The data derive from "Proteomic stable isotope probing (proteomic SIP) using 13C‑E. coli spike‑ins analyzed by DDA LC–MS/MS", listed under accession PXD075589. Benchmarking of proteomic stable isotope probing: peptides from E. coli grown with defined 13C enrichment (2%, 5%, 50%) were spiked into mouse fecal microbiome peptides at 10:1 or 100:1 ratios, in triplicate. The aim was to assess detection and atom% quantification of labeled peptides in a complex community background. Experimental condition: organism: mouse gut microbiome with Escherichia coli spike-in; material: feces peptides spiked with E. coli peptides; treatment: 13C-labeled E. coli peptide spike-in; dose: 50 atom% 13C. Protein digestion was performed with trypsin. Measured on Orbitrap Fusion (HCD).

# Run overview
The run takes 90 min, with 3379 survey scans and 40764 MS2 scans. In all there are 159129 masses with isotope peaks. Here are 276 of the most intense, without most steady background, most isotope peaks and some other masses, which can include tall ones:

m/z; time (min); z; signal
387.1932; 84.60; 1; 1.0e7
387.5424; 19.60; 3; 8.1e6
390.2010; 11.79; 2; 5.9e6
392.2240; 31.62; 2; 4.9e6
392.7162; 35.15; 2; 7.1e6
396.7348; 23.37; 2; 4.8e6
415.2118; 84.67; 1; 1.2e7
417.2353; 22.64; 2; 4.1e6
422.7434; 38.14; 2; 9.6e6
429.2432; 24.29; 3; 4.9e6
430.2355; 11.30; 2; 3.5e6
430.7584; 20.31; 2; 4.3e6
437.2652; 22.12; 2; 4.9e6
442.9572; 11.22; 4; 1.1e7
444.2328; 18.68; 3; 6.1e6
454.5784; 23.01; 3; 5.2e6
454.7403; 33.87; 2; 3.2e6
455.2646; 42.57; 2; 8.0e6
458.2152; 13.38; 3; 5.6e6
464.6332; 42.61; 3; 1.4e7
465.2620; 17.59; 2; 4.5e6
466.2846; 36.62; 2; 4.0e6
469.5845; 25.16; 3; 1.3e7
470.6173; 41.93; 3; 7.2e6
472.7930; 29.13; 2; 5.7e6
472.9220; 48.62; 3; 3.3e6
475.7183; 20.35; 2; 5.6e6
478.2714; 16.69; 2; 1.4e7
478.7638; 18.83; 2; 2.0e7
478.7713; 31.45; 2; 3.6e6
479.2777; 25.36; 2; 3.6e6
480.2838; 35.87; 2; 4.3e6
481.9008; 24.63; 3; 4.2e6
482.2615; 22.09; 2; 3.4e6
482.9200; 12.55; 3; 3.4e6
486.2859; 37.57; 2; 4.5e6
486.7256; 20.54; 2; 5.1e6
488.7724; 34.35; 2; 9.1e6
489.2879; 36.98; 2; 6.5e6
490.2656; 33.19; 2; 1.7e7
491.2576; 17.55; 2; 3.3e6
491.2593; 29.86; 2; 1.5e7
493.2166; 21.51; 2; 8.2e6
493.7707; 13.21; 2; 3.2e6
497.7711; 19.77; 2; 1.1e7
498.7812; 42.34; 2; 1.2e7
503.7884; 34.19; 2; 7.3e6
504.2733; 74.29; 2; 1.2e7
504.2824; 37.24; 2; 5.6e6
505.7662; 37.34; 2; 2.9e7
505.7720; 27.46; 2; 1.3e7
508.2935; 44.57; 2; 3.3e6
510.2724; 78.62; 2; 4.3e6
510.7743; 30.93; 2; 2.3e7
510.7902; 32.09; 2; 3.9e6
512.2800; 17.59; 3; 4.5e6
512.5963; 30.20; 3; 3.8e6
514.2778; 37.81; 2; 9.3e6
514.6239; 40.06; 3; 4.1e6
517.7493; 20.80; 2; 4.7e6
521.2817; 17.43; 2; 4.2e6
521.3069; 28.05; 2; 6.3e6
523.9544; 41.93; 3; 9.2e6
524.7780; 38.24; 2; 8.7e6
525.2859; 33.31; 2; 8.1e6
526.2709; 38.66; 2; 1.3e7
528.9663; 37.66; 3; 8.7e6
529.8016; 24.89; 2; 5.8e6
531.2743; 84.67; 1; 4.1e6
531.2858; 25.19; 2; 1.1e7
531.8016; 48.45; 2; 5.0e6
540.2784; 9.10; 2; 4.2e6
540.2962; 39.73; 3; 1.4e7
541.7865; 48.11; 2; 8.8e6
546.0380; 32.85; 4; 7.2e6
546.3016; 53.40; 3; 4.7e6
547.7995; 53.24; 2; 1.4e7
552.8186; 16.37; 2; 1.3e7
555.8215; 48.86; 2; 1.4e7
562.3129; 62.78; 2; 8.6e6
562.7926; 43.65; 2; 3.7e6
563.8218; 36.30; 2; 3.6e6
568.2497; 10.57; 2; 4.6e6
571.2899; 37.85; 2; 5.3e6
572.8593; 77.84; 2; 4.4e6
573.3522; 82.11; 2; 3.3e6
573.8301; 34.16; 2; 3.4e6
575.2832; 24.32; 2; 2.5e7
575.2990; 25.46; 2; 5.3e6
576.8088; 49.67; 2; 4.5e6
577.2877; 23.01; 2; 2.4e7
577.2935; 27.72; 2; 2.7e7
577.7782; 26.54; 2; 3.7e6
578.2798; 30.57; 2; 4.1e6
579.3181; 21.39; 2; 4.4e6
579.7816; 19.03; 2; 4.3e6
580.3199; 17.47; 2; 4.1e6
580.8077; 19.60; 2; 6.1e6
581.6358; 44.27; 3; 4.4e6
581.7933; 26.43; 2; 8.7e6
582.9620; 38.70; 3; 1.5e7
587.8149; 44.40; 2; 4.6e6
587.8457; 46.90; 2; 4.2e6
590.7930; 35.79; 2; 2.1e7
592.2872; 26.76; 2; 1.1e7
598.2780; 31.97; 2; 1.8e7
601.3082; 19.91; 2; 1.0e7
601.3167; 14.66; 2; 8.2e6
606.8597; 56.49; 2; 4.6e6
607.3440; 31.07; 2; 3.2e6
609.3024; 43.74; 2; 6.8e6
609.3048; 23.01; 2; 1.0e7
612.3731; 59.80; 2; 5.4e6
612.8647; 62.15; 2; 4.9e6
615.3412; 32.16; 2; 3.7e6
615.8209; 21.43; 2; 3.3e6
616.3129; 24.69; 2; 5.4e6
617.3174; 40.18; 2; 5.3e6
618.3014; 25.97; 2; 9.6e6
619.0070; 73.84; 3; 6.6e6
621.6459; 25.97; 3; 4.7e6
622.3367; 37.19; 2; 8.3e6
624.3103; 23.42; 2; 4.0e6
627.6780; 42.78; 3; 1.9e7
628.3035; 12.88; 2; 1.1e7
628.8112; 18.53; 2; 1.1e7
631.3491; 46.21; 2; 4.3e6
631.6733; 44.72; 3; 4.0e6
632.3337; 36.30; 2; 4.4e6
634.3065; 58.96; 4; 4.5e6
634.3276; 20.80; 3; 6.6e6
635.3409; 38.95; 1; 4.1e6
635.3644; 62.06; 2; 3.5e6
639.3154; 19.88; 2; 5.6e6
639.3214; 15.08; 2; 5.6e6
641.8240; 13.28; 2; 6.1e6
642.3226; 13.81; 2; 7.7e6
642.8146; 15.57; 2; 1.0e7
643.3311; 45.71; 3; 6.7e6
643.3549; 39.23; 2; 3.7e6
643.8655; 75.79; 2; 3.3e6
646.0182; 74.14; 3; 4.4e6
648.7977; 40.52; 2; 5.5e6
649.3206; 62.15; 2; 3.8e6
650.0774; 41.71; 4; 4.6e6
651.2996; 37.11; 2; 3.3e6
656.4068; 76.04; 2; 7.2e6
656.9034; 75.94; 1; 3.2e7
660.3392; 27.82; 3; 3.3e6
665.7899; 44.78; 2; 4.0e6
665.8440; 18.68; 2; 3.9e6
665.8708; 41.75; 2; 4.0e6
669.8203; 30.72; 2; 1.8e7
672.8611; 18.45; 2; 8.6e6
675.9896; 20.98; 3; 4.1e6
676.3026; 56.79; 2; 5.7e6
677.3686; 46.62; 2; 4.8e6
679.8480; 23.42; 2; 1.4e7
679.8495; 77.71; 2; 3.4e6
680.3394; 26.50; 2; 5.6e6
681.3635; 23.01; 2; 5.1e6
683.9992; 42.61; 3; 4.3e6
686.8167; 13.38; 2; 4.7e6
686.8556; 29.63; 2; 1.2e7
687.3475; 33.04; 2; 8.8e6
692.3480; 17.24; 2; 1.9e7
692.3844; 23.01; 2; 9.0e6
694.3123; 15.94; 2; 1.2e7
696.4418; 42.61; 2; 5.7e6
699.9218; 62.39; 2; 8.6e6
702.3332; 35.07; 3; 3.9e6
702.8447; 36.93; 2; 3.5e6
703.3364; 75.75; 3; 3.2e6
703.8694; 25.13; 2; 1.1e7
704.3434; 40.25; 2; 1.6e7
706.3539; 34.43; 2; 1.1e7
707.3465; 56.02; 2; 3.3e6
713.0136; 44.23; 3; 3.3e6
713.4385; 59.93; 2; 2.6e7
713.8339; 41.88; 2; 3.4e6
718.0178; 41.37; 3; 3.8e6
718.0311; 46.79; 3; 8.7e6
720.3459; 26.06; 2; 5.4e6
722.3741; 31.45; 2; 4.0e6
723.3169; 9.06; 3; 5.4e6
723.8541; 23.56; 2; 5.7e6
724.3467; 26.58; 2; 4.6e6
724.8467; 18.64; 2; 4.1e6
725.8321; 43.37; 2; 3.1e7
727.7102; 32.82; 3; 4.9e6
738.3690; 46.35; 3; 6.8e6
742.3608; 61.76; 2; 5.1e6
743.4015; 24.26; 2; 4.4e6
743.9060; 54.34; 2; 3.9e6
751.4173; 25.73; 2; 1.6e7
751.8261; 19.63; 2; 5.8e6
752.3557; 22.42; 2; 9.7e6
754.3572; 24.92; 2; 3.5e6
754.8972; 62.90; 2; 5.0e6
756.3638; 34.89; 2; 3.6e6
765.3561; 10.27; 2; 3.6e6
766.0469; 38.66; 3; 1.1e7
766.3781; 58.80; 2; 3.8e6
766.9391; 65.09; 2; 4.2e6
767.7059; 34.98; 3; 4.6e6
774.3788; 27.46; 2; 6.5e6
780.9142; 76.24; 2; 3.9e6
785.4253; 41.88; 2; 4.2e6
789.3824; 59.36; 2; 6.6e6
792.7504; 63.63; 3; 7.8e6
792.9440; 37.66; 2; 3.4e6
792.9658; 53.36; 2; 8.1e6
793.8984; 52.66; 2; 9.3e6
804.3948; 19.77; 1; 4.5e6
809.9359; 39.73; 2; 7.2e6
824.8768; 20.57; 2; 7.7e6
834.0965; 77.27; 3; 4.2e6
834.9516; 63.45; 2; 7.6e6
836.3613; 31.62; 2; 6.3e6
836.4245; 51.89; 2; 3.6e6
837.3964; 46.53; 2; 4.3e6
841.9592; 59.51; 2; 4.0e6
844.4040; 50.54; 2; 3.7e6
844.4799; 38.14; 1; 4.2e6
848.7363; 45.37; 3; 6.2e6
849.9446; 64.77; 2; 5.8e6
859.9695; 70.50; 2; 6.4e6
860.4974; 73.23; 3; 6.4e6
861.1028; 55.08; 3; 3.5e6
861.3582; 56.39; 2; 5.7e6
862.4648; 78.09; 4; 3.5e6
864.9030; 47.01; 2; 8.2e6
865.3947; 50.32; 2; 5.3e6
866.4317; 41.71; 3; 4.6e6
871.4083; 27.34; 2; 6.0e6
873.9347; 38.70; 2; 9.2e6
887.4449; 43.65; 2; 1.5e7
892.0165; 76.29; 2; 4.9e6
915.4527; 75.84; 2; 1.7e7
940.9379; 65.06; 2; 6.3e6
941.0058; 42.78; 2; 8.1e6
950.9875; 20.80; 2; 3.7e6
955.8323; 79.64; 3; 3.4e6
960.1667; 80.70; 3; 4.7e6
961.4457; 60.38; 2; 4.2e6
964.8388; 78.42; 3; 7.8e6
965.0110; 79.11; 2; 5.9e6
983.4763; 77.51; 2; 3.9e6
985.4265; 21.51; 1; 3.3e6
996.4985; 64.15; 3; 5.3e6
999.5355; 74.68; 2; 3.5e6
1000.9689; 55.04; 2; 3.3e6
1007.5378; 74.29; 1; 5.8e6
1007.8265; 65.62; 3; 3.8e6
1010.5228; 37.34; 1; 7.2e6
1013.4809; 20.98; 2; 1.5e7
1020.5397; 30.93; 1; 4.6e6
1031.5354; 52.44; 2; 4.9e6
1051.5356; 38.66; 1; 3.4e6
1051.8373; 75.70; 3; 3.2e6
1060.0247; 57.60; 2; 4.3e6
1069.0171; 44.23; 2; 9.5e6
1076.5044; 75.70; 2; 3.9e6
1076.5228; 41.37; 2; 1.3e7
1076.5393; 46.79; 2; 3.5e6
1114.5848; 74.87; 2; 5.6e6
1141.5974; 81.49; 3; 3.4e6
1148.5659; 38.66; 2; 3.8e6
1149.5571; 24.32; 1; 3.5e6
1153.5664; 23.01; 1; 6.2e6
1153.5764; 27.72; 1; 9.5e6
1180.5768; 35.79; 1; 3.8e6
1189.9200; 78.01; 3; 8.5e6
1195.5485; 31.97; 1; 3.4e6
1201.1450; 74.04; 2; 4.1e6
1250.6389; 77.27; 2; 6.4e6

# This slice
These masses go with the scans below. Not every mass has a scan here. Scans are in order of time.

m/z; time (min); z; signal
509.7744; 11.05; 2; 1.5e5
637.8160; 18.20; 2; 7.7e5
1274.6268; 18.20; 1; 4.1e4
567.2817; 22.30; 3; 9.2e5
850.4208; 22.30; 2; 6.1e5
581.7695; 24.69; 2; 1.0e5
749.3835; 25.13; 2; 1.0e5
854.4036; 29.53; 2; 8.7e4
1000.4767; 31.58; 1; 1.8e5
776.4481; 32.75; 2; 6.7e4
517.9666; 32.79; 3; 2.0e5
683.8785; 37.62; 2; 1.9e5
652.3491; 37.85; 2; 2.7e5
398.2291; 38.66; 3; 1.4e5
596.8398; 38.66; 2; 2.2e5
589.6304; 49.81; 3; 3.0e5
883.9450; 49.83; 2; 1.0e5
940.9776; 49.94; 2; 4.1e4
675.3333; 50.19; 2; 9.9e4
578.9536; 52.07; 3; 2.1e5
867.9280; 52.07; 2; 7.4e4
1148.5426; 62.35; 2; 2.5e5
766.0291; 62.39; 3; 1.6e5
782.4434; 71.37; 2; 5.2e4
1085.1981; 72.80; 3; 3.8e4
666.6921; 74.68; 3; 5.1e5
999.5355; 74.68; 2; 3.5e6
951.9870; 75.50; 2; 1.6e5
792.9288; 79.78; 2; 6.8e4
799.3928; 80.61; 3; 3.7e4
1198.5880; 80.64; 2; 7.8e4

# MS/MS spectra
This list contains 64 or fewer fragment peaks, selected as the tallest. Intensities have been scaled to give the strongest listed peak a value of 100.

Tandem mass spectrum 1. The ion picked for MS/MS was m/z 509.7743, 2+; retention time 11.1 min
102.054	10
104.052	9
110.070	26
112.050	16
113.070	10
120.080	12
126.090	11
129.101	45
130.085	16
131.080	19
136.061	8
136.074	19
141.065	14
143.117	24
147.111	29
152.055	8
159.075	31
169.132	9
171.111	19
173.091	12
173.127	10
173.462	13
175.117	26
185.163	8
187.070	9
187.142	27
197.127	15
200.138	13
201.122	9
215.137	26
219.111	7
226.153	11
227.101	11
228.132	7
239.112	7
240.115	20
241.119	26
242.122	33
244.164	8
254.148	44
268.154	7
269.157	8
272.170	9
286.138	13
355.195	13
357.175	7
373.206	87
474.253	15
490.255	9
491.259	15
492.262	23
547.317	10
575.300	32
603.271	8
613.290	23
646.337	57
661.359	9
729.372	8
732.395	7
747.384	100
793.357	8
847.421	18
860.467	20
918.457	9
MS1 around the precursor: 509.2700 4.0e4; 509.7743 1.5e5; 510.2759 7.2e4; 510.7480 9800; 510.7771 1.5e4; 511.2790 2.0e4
Interpretation: GTITATTPEK 0.98
Ions assigned:
imm E 102.054
y1-H2O 129.101
y1-NH3 130.085
a2 131.080
b2-H2O 141.065
y1 147.111
b2 159.075
int(TA) 173.091
int(TI-CO) 187.142
int(TI-H2O) 197.127
int(TI) 215.137
int(PE) 227.101
a3 244.164
b3-H2O 254.148
b4-H2O 355.195
b4 373.206
y4 474.253
y5 575.300
b7 646.337
y7-H2O 729.372
y7 747.384
y8 860.467

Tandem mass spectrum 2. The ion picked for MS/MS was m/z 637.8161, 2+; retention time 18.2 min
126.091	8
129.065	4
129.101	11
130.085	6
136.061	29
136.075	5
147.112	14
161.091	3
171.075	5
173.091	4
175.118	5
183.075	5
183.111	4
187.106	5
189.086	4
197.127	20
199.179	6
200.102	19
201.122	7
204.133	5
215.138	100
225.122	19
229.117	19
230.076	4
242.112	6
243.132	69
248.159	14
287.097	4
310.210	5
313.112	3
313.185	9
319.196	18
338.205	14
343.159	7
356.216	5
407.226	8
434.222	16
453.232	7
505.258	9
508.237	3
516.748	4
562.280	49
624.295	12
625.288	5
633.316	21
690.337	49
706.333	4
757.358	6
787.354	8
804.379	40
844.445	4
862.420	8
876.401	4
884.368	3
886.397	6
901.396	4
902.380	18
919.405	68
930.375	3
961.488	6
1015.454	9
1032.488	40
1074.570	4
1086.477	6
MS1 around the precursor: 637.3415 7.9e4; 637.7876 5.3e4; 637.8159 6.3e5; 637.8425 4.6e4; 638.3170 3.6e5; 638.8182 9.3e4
Interpretation: ELLDNGAGADATK 0.99
Ions assigned:
int(GA) 129.065
y1-H2O 129.101
y1-NH3 130.085
y1 147.112
int(AT) 173.091
int(AGA) 200.102
int(LD-CO) 201.122
a2 215.138
b2-H2O 225.122
int(LD) 229.117
int(DN) 230.076
b2 243.132
y2 248.159
int(DNG) 287.097
y3 319.196
b3-H2O 338.205
int(LDN) 343.159
b3 356.216
y4 434.222
b4-H2O 453.232
y5 505.258
y11-NH3++ 508.237
y11++ 516.748
y6 562.280
b6-H2O 624.295
y7 633.316
y8 690.337
y9-NH3 787.354
y9 804.379
y10-H2O 901.396
y10-NH3 902.380
y10 919.405
y11-NH3 1015.454
y11 1032.488

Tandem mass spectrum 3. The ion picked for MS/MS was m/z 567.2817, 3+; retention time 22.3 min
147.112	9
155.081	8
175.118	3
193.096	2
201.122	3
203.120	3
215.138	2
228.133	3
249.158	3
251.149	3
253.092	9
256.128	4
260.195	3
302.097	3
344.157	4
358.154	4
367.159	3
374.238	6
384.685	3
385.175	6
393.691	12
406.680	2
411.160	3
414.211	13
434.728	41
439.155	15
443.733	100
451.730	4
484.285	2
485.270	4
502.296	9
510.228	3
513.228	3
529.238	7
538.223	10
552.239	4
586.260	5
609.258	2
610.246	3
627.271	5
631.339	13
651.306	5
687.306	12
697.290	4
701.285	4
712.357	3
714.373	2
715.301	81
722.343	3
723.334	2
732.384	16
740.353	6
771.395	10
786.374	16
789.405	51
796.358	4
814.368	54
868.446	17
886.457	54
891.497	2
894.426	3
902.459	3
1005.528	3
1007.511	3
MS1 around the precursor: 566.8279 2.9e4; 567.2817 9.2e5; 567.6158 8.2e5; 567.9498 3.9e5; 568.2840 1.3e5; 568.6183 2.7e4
Interpretation: YLHDGEVPGTEQNLK 0.99
Ions assigned:
y1 147.112
int(PG) 155.081
int(NL) 228.133
a2 249.158
int(LH) 251.149
int(HD) 253.092
int(PGT) 256.128
y2 260.195
int(DGE) 302.097
b6++ 358.154
y3 374.238
b3 414.211
y8-H2O++ 434.728
int(HDGE) 439.155
y8++ 443.733
y4-H2O 484.285
y4-NH3 485.270
y4 502.296
int(PGTEQ) 513.228
b4 529.238
b5 586.260
int(PGTEQN) 627.271
y5 631.339
a6 687.306
b6-H2O 697.290
y6-H2O 714.373
b6 715.301
y6 732.384
y7-H2O 771.395
a7 786.374
y7 789.405
b7-H2O 796.358
b7 814.368
y8-H2O 868.446
y8 886.457

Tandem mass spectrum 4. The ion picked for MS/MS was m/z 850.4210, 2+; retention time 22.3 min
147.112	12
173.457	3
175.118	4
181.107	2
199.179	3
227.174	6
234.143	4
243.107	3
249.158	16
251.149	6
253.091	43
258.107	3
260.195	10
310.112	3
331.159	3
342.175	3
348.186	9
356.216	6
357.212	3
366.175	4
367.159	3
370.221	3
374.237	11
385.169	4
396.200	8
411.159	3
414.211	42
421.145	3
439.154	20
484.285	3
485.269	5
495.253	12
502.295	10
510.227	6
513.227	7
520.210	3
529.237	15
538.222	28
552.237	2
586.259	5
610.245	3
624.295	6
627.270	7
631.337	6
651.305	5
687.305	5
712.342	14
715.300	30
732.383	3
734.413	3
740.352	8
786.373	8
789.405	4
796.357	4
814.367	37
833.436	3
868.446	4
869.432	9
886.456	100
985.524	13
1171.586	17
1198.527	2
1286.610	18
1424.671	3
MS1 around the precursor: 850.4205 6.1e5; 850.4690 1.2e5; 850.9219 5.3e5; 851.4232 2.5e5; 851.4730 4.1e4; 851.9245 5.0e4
Same neutral mass as scan 3, in a different charge state and at about the same time. Shared peaks include that scan's y1, y2, y3, y4, y5, y6, y7 and y8.
Interpretation: YLHDGEVPGTEQNLK 0.99
Ions assigned:
y1 147.112
int(QN) 243.107
a2 249.158
int(LH) 251.149
int(HD) 253.091
int(EQ) 258.107
y2 260.195
int(HDG) 310.112
y3-NH3 357.212
int(LHD) 366.175
y3 374.237
int(PGTE) 385.169
b3-H2O 396.200
b3 414.211
int(HDGE) 439.154
y4-H2O 484.285
y4-NH3 485.269
y4 502.295
int(PGTEQ) 513.227
b4 529.237
b5 586.259
int(PGTEQN) 627.270
y5 631.337
a6 687.305
y13++ 712.342
b6 715.300
y6 732.383
a7 786.373
y7 789.405
b7-H2O 796.357
b7 814.367
y8-H2O 868.446
y8-NH3 869.432
y8 886.456
y9 985.524
y11 1171.586
b11 1198.527
y12 1286.610

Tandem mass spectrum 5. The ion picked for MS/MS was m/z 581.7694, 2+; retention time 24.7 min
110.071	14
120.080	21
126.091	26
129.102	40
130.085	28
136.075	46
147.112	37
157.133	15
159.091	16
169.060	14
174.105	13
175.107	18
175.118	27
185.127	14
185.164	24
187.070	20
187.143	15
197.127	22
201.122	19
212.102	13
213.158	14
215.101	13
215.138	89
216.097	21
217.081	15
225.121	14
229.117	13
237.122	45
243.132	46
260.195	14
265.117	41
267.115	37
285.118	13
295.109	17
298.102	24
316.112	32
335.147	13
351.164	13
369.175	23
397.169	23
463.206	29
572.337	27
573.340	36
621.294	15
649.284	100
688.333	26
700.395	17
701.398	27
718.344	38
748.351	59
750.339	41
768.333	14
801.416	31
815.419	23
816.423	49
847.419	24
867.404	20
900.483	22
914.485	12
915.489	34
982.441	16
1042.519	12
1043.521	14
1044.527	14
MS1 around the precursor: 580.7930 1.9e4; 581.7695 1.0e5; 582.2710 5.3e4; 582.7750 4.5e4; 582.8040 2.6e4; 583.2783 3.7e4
Interpretation: EGEVVWQC[Carbamidomethyl]R 0.99
Ions assigned:
imm W 159.091
b2-H2O 169.060
y1 175.118
b2 187.070
b3-H2O 298.102
b3 316.112
y2 335.147
b4-H2O 397.169
y3 463.206
y4 649.284
y5 748.351
y6 847.419

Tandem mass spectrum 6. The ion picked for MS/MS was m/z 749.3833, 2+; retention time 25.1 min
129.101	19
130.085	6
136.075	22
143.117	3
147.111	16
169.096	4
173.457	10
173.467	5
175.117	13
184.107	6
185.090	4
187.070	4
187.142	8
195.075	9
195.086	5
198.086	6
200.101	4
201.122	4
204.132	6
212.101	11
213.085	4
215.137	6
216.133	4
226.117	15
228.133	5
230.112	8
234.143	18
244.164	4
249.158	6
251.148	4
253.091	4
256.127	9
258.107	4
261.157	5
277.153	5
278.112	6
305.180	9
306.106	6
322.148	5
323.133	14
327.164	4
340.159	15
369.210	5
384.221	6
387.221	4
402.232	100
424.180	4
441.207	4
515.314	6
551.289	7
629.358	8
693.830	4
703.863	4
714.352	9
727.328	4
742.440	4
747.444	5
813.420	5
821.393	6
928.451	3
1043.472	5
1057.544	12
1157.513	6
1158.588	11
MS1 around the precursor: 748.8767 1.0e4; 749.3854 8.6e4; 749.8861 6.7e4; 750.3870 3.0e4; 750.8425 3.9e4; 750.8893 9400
Interpretation: NPQTGEEINIPASK 0.99
Ions assigned:
y1-H2O 129.101
y1-NH3 130.085
y1 147.111
int(PA) 169.096
a2 184.107
int(GE) 187.070
b2-NH3 195.075
b2 212.101
y2-H2O 216.133
int(PQ) 226.117
int(IN) 228.133
int(QT) 230.112
y2 234.143
int(PAS) 256.127
y3 305.180
b3-H2O 322.148
b3-NH3 323.133
int(PQT) 327.164
b3 340.159
int(IPAS) 369.210
y4-H2O 384.221
y4 402.232
b4-NH3 424.180
b4 441.207
y5 515.314
y6 629.358
y7 742.440
y10 1057.544
y11 1158.588

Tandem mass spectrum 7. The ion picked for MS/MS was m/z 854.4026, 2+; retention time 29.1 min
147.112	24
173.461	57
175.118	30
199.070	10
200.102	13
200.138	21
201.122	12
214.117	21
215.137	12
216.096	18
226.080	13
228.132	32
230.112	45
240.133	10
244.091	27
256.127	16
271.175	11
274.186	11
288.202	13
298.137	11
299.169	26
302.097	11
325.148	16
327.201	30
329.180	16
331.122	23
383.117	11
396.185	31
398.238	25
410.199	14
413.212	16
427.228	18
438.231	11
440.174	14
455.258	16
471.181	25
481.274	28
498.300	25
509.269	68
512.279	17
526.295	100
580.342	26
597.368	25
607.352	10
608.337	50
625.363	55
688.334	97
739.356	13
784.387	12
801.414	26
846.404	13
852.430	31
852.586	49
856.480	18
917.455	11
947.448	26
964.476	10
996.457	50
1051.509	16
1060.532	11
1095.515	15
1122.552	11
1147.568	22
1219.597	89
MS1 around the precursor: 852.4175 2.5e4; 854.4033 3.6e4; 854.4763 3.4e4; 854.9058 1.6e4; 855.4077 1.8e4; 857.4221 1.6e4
Interpretation: TNDSAPASYLPGGSTNR 0.99
Ions assigned:
y1 175.118
b2-NH3 199.070
b2 216.096
int(APA) 240.133
int(SAP) 256.127
b3 331.122
b5-H2O 471.181
y7 688.334
y8-NH3 784.387
y8 801.414
y9-NH3 947.448
y9 964.476
y10 1051.509
y11 1122.552
y12 1219.597

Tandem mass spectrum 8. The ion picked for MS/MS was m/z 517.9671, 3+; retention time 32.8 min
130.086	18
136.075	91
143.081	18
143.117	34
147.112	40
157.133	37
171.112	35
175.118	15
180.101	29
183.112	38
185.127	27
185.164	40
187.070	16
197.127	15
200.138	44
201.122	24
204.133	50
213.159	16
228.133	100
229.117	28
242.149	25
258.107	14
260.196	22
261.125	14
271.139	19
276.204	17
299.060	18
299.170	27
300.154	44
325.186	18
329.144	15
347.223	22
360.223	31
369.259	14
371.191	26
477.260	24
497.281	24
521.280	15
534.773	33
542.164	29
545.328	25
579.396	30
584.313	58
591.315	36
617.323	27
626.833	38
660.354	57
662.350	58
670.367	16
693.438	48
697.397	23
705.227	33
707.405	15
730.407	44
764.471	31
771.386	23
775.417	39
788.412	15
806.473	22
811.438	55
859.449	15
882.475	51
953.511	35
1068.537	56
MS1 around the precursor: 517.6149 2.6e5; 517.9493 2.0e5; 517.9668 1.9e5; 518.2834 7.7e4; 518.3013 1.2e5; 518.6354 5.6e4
Interpretation: IVRPINAQDGDLLK 0.99
Ions assigned:
y1-NH3 130.086
y1 147.112
a2 185.164
b2 213.159
y2 260.196
int(INA) 299.170
int(PIN) 325.186
b6++ 347.223
b3 369.259
y5 545.328
b5 579.396
y6 660.354
y12++ 670.367
b6 693.438
b7 764.471
y7-NH3 771.386
y7 788.412
y8 859.449

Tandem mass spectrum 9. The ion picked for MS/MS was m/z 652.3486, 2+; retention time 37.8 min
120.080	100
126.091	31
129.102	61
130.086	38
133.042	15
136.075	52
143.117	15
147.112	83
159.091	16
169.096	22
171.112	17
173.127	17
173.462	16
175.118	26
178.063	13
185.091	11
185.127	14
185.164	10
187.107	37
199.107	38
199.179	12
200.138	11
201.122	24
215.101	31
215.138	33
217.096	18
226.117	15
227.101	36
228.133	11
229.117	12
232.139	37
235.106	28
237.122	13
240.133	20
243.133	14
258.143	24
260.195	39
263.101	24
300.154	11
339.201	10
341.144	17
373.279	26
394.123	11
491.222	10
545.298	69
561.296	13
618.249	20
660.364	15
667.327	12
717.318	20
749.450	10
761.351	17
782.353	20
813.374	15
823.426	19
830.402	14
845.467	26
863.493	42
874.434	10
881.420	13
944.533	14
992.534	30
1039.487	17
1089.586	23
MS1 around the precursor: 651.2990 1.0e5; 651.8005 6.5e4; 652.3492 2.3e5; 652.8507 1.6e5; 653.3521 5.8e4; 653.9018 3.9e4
Interpretation: VDPENNYVLIK 0.99
Ions assigned:
y1-H2O 129.102
y1-NH3 130.086
imm Y 136.075
y1 147.112
a2 187.107
b2 215.101
y2 260.195
int(PEN) 341.144
y3 373.279
int(NNYV) 491.222
y9++ 545.298
int(PENNY) 618.249
int(PENNYV) 717.318
y6 749.450
y7 863.493
y8 992.534
y9 1089.586
Probable second peptide in the scan: FDGTVDYDLEK, 2+, precursor 651.30. Ions: b2 263.101, y5 667.327, y6 782.353, y7 881.420, y9 1039.487

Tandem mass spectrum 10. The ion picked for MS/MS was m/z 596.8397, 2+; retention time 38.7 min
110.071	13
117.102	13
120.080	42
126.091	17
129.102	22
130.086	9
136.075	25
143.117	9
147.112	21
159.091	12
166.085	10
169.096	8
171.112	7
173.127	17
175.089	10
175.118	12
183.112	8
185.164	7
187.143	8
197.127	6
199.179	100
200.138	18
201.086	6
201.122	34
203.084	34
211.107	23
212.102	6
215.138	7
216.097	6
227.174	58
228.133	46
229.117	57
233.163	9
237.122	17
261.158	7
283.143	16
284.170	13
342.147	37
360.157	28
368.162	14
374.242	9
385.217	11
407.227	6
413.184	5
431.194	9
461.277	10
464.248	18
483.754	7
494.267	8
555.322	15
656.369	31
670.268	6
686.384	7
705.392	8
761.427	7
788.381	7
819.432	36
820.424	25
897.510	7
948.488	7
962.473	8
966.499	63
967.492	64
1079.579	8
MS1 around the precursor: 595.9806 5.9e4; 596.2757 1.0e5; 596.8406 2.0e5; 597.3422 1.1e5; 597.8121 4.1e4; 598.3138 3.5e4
Interpretation: ILFYTGLTHK 0.99
Ions assigned:
imm H 110.071
imm F 120.080
y1-H2O 129.102
y1-NH3 130.086
imm Y 136.075
y1 147.112
a2 199.179
b2 227.174
y2 284.170
b3 374.242
y3 385.217
y8++ 483.754
y5 555.322
y6 656.369
y7 819.432
y8-H2O 948.488
y8 966.499
y9 1079.579

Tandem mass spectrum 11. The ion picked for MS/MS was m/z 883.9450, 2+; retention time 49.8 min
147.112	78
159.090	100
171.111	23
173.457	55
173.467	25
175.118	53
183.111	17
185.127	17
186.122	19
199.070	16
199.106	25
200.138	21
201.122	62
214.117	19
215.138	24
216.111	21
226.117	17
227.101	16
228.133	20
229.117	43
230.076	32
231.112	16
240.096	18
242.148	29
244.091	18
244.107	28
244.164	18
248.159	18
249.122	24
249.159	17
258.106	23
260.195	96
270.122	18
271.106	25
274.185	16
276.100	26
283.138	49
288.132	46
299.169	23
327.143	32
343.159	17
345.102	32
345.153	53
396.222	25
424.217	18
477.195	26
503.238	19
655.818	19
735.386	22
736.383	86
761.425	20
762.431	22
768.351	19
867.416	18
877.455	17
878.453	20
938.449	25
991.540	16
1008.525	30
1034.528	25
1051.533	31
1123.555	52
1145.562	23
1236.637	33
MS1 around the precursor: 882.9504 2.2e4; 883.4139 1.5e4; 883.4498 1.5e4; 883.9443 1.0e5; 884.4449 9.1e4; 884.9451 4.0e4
Interpretation: WTGWLDSGKPTYDIK 0.99
Ions assigned:
y1 147.112
imm W 159.090
y2 260.195
b2-H2O 270.122
b2 288.132
b3-H2O 327.143
b3 345.153
int(PTYD) 477.195
y6 736.383
y9 1008.525
y10 1123.555
y11 1236.637

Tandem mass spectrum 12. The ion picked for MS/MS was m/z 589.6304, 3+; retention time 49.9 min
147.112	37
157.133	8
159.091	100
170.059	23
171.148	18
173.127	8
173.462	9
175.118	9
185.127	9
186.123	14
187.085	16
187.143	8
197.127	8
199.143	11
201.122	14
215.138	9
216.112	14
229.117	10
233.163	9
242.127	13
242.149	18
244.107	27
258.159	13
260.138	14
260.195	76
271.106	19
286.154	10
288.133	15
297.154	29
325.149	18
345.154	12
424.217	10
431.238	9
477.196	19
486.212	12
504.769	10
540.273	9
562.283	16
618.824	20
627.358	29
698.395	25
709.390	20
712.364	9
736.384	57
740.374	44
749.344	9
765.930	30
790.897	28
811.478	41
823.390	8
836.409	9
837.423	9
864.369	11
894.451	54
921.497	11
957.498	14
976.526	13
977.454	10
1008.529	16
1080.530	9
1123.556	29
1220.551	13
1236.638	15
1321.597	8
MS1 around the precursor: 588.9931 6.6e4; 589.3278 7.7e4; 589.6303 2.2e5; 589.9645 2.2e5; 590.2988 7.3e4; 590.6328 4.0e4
Same neutral mass as scan 11, in a different charge state and at about the same time. Shared peaks include that scan's b2, b3, y1, y2, y6, y9, y10 and y11.
Interpretation: WTGWLDSGKPTYDIK 0.99
Ions assigned:
y1 147.112
imm W 159.091
int(GK) 186.123
int(LD-CO) 201.122
int(GW-CO) 216.112
int(LD) 229.117
int(GW) 244.107
a2 260.138
y2 260.195
b2 288.133
b3 345.154
int(PTYD) 477.196
y9++ 504.769
y10++ 562.283
y11++ 618.824
y6 736.384
y13++ 740.374
y14++ 790.897
y8 921.497
y9 1008.529
y10 1123.556
y11 1236.638

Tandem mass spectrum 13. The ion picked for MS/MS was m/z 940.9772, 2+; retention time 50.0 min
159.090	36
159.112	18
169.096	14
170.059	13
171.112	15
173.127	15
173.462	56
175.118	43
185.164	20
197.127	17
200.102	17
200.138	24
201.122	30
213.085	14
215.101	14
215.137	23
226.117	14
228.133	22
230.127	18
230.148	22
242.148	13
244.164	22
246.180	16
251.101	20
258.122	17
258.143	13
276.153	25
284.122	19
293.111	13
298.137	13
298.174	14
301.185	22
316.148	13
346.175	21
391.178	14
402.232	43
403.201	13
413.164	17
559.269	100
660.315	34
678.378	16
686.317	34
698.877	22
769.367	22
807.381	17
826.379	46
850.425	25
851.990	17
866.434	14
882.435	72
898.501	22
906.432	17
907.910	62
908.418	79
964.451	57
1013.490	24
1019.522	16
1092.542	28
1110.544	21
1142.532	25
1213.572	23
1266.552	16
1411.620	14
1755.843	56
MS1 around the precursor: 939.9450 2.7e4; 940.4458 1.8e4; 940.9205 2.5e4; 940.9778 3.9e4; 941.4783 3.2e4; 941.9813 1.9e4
Interpretation: unassigned
Some peaks fit a peptide that may have been co-isolated: YSISNTAEYGDYITGPK, 2+, precursor 939.94. Ions: y2 244.164, b2 251.101, y3 301.185, y4 402.232, y6 678.378, y8 850.425, y9 1013.490, y10 1142.532, y11 1213.572

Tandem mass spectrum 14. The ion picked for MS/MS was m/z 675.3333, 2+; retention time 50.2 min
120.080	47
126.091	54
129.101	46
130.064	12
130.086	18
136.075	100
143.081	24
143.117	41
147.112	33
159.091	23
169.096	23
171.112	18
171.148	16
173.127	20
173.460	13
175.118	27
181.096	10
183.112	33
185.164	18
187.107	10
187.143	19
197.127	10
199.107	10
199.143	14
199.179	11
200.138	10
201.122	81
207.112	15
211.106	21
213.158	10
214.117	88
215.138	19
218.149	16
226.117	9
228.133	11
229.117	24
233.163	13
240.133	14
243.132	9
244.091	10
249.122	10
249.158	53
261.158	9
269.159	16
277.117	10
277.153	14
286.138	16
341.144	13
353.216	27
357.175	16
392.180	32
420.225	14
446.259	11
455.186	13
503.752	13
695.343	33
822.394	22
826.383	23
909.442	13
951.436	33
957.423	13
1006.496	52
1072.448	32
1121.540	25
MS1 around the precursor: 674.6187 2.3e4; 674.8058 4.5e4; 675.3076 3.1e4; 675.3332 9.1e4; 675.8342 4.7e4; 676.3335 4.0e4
Interpretation: EVGIENFDDIAK 0.99
Ions assigned:
imm F 120.080
y1-H2O 129.101
y1-NH3 130.086
y1 147.112
y2-H2O 200.138
a2 201.122
b2-H2O 211.106
y2 218.149
b2 229.117
b3 286.138
int(IEN) 357.175
y4 446.259
y7 822.394
y8 951.436
y10 1121.540

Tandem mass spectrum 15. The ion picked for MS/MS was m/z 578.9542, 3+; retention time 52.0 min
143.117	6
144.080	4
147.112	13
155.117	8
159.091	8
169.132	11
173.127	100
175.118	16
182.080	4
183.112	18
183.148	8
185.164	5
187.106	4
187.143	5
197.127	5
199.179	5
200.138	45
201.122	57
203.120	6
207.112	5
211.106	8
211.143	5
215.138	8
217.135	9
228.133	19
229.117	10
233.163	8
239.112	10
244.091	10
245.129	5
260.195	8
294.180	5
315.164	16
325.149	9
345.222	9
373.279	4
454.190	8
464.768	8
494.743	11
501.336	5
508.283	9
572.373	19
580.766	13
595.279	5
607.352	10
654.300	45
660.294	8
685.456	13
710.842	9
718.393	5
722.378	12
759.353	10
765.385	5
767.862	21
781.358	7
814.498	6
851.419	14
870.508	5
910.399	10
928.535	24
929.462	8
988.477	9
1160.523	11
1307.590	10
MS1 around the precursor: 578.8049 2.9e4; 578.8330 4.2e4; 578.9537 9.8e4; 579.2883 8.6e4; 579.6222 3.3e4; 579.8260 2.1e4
Interpretation: SLNIFGDHEDVYAVR 0.99
Ions assigned:
a2 173.127
y1 175.118
b2-H2O 183.112
int(LN-CO) 200.138
b2 201.122
int(LN) 228.133
b3 315.164
y3 345.222
y8++ 494.743
y4 508.283
y10++ 580.766
y5 607.352
y11++ 654.300
y12++ 710.842
y6 722.378
y13-NH3++ 759.353
y13++ 767.862
y7 851.419
y8 988.477
y10 1160.523
y11 1307.590
Probable second peptide in the scan: EVNELAQILK, 2+, precursor 578.83. Ions: y1 147.112, b2 229.117, y2 260.195, y3 373.279, y4 501.336, y5 572.373, y6 685.456, y7 814.498, y8 928.535

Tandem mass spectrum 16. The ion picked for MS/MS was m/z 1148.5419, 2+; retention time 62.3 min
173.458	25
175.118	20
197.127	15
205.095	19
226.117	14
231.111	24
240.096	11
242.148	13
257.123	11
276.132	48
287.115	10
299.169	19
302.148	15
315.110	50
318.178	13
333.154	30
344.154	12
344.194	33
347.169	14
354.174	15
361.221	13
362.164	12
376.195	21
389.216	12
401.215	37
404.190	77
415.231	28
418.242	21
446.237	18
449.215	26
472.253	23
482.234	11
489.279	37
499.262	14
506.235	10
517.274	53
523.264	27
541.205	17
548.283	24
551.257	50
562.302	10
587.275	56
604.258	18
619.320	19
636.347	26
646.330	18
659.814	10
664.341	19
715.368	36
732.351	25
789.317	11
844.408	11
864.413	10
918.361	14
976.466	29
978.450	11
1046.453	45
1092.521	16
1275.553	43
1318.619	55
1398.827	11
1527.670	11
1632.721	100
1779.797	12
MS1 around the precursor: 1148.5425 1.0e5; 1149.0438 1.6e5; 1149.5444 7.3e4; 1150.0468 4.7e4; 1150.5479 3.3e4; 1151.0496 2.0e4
Interpretation: GAIGFAFPGC[Carbamidomethyl]PETFEKPQQQS 0.99
Ions assigned:
b3 242.148
int(GFA) 276.132
b4 299.169
int(FPG) 302.148
int(PGC[Carbamidomethyl]) 315.110
int(IGF) 318.178
y3-H2O 344.154
int(PQQ) 354.174
y3 362.164
int(AIGF) 389.216
a5 418.242
b5 446.237
int(PQQQ) 482.234
a6 489.279
b6-H2O 499.262
b6 517.274
int(PGC[Carbamidomethyl]PE) 541.205
y5 587.275
int(PETFE) 604.258
a7 636.347
b7-H2O 646.330
y11++ 659.814
b7 664.341
y6 715.368
int(PETFEK) 732.351
y7 844.408
b10 978.450
y9 1092.521
y11 1318.619
y14 1632.721
y15 1779.797

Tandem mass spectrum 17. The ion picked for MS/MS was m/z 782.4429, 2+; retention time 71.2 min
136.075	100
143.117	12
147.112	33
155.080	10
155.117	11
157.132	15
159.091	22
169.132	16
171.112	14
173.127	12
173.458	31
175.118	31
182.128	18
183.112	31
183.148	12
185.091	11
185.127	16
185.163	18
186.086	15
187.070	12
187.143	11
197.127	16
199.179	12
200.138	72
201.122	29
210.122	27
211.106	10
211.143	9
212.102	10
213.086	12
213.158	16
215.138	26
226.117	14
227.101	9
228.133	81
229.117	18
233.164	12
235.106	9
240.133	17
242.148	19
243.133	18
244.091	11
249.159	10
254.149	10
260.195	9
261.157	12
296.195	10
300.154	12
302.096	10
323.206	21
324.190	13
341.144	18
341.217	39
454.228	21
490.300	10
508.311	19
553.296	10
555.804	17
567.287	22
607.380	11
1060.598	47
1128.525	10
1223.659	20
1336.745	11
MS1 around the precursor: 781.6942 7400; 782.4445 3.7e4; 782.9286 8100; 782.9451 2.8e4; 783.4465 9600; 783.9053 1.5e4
Interpretation: QVIYPDQIVFTLK 0.99
Ions assigned:
imm Y 136.075
y1 147.112
int(PD-CO) 185.091
int(VI-CO) 185.163
int(TL-CO) 187.143
int(TL-H2O) 197.127
a2 200.138
b2-H2O 210.122
b2-NH3 211.106
int(PD) 213.086
int(VI) 213.158
int(TL) 215.138
b2 228.133
int(QI) 242.148
int(DQ) 244.091
y2 260.195
b3-H2O 323.206
b3-NH3 324.190
int(PDQ) 341.144
b3 341.217
int(PDQI) 454.228
y4-H2O 490.300
y4 508.311
int(PDQIV) 553.296
y5 607.380
y9 1060.598
y10 1223.659
y11 1336.745

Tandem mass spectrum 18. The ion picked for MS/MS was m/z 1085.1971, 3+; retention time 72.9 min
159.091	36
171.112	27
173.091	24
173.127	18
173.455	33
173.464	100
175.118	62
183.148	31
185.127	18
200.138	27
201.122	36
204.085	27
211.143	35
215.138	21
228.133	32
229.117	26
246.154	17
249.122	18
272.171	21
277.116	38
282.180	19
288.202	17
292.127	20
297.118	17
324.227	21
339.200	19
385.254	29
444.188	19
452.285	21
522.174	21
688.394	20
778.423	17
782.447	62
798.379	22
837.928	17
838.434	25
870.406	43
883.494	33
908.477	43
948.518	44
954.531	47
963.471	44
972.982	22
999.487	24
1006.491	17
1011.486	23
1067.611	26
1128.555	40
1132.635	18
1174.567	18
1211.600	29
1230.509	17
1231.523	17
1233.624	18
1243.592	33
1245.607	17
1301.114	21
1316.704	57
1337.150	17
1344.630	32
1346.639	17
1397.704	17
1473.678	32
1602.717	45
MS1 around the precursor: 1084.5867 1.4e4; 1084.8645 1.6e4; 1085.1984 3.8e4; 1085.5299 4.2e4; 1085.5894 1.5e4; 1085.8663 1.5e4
Interpretation: NIASEYGEFNIQC[Carbamidomethyl]N[Deamidated]GLGPGYIATPQTAPLR picked at isotope +1 0.55; N[Deamidated]IASEYGEFNIQC[Carbamidomethyl]NGLGPGYIATPQTAPLR picked at isotope +1 0.10; NIASEYGEFN[Deamidated]IQC[Carbamidomethyl]NGLGPGYIATPQTAPLR picked at isotope +1 0.10
Ions assigned, assuming the first:
y1 175.118
a2 200.138
b2 228.133
y2 288.202
y3 385.254
y7 782.447
y8 883.494
y9 954.531
y19-NH3++ 999.487
y10 1067.611

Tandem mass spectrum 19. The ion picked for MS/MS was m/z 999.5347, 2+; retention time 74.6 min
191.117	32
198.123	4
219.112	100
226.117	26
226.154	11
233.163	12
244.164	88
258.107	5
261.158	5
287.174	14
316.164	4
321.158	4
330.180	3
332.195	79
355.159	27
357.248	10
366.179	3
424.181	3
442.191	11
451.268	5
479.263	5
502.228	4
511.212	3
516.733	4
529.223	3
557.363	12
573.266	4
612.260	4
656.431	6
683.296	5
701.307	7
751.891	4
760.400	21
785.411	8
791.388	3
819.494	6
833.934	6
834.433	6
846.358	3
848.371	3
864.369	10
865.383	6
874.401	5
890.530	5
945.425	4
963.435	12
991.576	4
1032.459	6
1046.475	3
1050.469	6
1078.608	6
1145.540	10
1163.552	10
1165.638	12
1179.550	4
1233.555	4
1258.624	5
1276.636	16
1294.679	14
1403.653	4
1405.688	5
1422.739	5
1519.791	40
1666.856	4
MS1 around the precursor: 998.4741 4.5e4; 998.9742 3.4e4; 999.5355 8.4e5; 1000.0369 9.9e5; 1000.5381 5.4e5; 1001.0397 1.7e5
Interpretation: AFIFPQESSTAYVSLIPK 0.99
Ions assigned:
a2 191.117
int(PQ-CO) 198.123
b2 219.112
int(PQ) 226.117
y2-H2O 226.154
int(FI-CO) 233.163
y2 244.164
int(QE) 258.107
int(FI) 261.158
b3 332.195
int(PQE) 355.159
y3 357.248
int(PQES) 442.191
a4 451.268
b4 479.263
int(FPQE) 502.228
int(PQESS) 529.223
y5 557.363
y6 656.431
y14-NH3++ 751.891
y14++ 760.400
y7 819.494
y15++ 833.934
y15++ 13C 834.433
y8 890.530
y9 991.576
y10 1078.608
y11 1165.638
y12 1294.679
y13 1422.739
y14 1519.791
y15 1666.856

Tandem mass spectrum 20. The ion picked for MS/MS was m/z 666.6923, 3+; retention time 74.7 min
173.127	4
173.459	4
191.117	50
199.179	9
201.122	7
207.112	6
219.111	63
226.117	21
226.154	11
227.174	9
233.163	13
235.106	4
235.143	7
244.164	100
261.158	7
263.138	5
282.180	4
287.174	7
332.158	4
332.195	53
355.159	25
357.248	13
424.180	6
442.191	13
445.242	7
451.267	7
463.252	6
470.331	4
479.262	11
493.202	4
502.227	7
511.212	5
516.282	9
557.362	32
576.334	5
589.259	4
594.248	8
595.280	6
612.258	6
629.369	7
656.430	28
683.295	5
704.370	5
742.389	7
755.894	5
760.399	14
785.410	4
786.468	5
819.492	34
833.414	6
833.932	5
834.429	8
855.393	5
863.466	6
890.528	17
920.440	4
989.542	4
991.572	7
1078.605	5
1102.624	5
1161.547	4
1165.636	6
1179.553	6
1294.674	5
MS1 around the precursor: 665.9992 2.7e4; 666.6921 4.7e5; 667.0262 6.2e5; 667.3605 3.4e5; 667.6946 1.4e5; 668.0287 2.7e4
Same neutral mass as scan 19, in a different charge state and at about the same time. Recurring here: scan 19's y7, y8, y9, y10, y11, y12, y14++ and y15++.
Interpretation: AFIFPQESSTAYVSLIPK 0.99
Ions assigned:
int(SL-CO) 173.127
a2 191.117
int(LI-CO) 199.179
int(SL) 201.122
int(AY-CO) 207.112
b2 219.111
int(PQ) 226.117
y2-H2O 226.154
int(LI) 227.174
int(FI-CO) 233.163
int(AY) 235.106
int(YV-CO) 235.143
y2 244.164
int(FI) 261.158
int(YV) 263.138
b3 332.195
int(PQE) 355.159
y3 357.248
int(PQES) 442.191
a4 451.267
int(YVSL) 463.252
y4 470.331
b4 479.262
int(FPQE) 502.227
y5 557.362
y6 656.430
b6 704.370
y14++ 760.399
y7 819.492
b7 833.414
y15++ 833.932
y15++ 13C 834.429
y8 890.528
b8 920.440
y9 991.572
y10 1078.605
b11-H2O 1161.547
y11 1165.636
b11 1179.553
y12 1294.674
Probable second peptide in the scan: THNLEPYFESFINNLR, 3+, precursor 665.33. Ions: y4 516.282, b5 595.280, y5 629.369, b7 855.393, y7 863.466

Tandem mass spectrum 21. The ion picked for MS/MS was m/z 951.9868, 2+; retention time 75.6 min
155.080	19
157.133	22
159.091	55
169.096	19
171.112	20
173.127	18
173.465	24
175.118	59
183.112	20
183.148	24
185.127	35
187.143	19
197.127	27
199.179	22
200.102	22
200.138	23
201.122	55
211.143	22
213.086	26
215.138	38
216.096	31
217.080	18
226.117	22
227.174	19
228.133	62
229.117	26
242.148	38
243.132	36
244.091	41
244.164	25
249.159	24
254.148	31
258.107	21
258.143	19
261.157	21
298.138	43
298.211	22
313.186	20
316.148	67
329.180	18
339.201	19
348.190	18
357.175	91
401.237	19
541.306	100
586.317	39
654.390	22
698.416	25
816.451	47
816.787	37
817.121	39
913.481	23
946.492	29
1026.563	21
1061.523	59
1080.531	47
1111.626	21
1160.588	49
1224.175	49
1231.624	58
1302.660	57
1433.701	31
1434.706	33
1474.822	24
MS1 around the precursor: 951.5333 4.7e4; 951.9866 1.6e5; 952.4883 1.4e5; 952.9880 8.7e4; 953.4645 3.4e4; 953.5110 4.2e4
Interpretation: INELMAAVDEYIPTPAR 0.99
Ions assigned:
y1 175.118
a2 200.138
b2 228.133
int(AAV) 242.148
a3 329.180
b3 357.175
y5 541.306
y6 654.390
y8 946.492
y9 1061.523
y10 1160.588
y11 1231.624
y12 1302.660
y13 1433.701
y13 13C 1434.706

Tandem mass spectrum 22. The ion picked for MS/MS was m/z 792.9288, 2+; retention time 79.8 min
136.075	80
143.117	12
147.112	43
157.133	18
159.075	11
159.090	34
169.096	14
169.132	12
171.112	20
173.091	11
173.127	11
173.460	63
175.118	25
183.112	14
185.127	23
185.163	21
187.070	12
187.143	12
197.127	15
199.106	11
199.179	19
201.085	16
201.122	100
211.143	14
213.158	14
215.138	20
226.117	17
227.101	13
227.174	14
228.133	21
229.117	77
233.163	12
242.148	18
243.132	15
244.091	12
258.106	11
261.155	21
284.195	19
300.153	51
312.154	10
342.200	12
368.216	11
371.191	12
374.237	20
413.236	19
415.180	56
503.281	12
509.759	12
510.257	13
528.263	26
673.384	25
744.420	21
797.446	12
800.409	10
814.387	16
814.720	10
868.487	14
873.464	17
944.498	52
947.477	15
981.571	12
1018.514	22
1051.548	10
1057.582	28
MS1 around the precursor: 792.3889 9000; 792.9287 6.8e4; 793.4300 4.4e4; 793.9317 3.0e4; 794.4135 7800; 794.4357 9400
Interpretation: DLADLLAEAGLELNK 0.99
Ions assigned:
y1 147.112
a2 201.122
b2 229.117
int(AGL) 242.148
int(EAG) 258.106
y2 261.155
b3 300.153
int(DLL) 342.200
int(EAGL) 371.191
y3 374.237
int(LADL) 413.236
b4 415.180
y4 503.281
b5-H2O 510.257
b5 528.263
y6 673.384
y7 744.420
y8 873.464
y9 944.498
y10 1057.582

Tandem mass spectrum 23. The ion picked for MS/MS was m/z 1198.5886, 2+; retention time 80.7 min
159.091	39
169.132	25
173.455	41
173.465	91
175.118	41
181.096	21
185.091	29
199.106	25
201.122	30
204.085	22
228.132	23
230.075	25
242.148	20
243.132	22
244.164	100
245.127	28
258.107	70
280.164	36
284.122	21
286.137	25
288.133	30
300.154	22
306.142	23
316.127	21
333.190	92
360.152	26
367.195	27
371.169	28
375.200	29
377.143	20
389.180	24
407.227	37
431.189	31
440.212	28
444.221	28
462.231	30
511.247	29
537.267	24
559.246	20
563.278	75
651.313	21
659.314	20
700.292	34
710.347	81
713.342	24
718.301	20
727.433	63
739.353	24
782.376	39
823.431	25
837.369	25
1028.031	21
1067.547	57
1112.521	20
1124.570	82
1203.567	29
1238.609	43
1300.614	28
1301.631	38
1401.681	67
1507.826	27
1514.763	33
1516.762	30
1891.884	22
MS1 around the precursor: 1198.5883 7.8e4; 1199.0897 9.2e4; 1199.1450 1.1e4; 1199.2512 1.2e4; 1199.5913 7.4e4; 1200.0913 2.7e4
Interpretation: FGTTVDNFLYNGPFLFTEWK 0.99
Ions assigned:
imm W 159.091
b3-H2O 288.133
b3 306.142
y2 333.190
int(NFL) 375.200
int(DNF) 377.143
b4-H2O 389.180
y3-H2O 444.221
y3 462.231
y4 563.278
y5 710.347
b7-NH3 718.301
y6 823.431
y8 1067.547
y9 1124.570
y10 1238.609
y11 1401.681
y12 1514.763

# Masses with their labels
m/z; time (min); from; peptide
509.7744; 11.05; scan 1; GTITATTPEK
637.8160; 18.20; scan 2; ELLDNGAGADATK
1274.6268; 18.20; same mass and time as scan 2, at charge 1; ELLDNGAGADATK
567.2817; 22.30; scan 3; YLHDGEVPGTEQNLK
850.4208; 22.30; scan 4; YLHDGEVPGTEQNLK
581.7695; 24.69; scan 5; EGEVVWQC[Carbamidomethyl]R
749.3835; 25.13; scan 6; NPQTGEEINIPASK
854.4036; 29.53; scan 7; TNDSAPASYLPGGSTNR
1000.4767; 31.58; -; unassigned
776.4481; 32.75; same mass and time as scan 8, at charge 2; IVRPINAQDGDLLK
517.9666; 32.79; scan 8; IVRPINAQDGDLLK
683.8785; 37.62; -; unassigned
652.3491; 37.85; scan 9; VDPENNYVLIK
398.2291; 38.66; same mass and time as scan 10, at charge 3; ILFYTGLTHK
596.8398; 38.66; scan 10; ILFYTGLTHK
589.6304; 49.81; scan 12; WTGWLDSGKPTYDIK
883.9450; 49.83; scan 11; WTGWLDSGKPTYDIK
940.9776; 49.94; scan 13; unassigned
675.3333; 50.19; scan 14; EVGIENFDDIAK
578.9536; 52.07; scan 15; SLNIFGDHEDVYAVR
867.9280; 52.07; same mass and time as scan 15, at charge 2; SLNIFGDHEDVYAVR
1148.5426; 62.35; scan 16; GAIGFAFPGC[Carbamidomethyl]PETFEKPQQQS
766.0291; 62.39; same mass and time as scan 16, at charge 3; GAIGFAFPGC[Carbamidomethyl]PETFEKPQQQS
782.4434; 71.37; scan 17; QVIYPDQIVFTLK
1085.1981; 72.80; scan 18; NIASEYGEFNIQC[Carbamidomethyl]N[Deamidated]GLGPGYIATPQTAPLR picked at isotope +1 (uncertain)
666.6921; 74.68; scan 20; AFIFPQESSTAYVSLIPK
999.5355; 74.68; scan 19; AFIFPQESSTAYVSLIPK
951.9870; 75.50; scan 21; INELMAAVDEYIPTPAR
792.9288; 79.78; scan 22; DLADLLAEAGLELNK
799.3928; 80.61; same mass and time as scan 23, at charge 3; FGTTVDNFLYNGPFLFTEWK
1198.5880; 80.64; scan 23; FGTTVDNFLYNGPFLFTEWK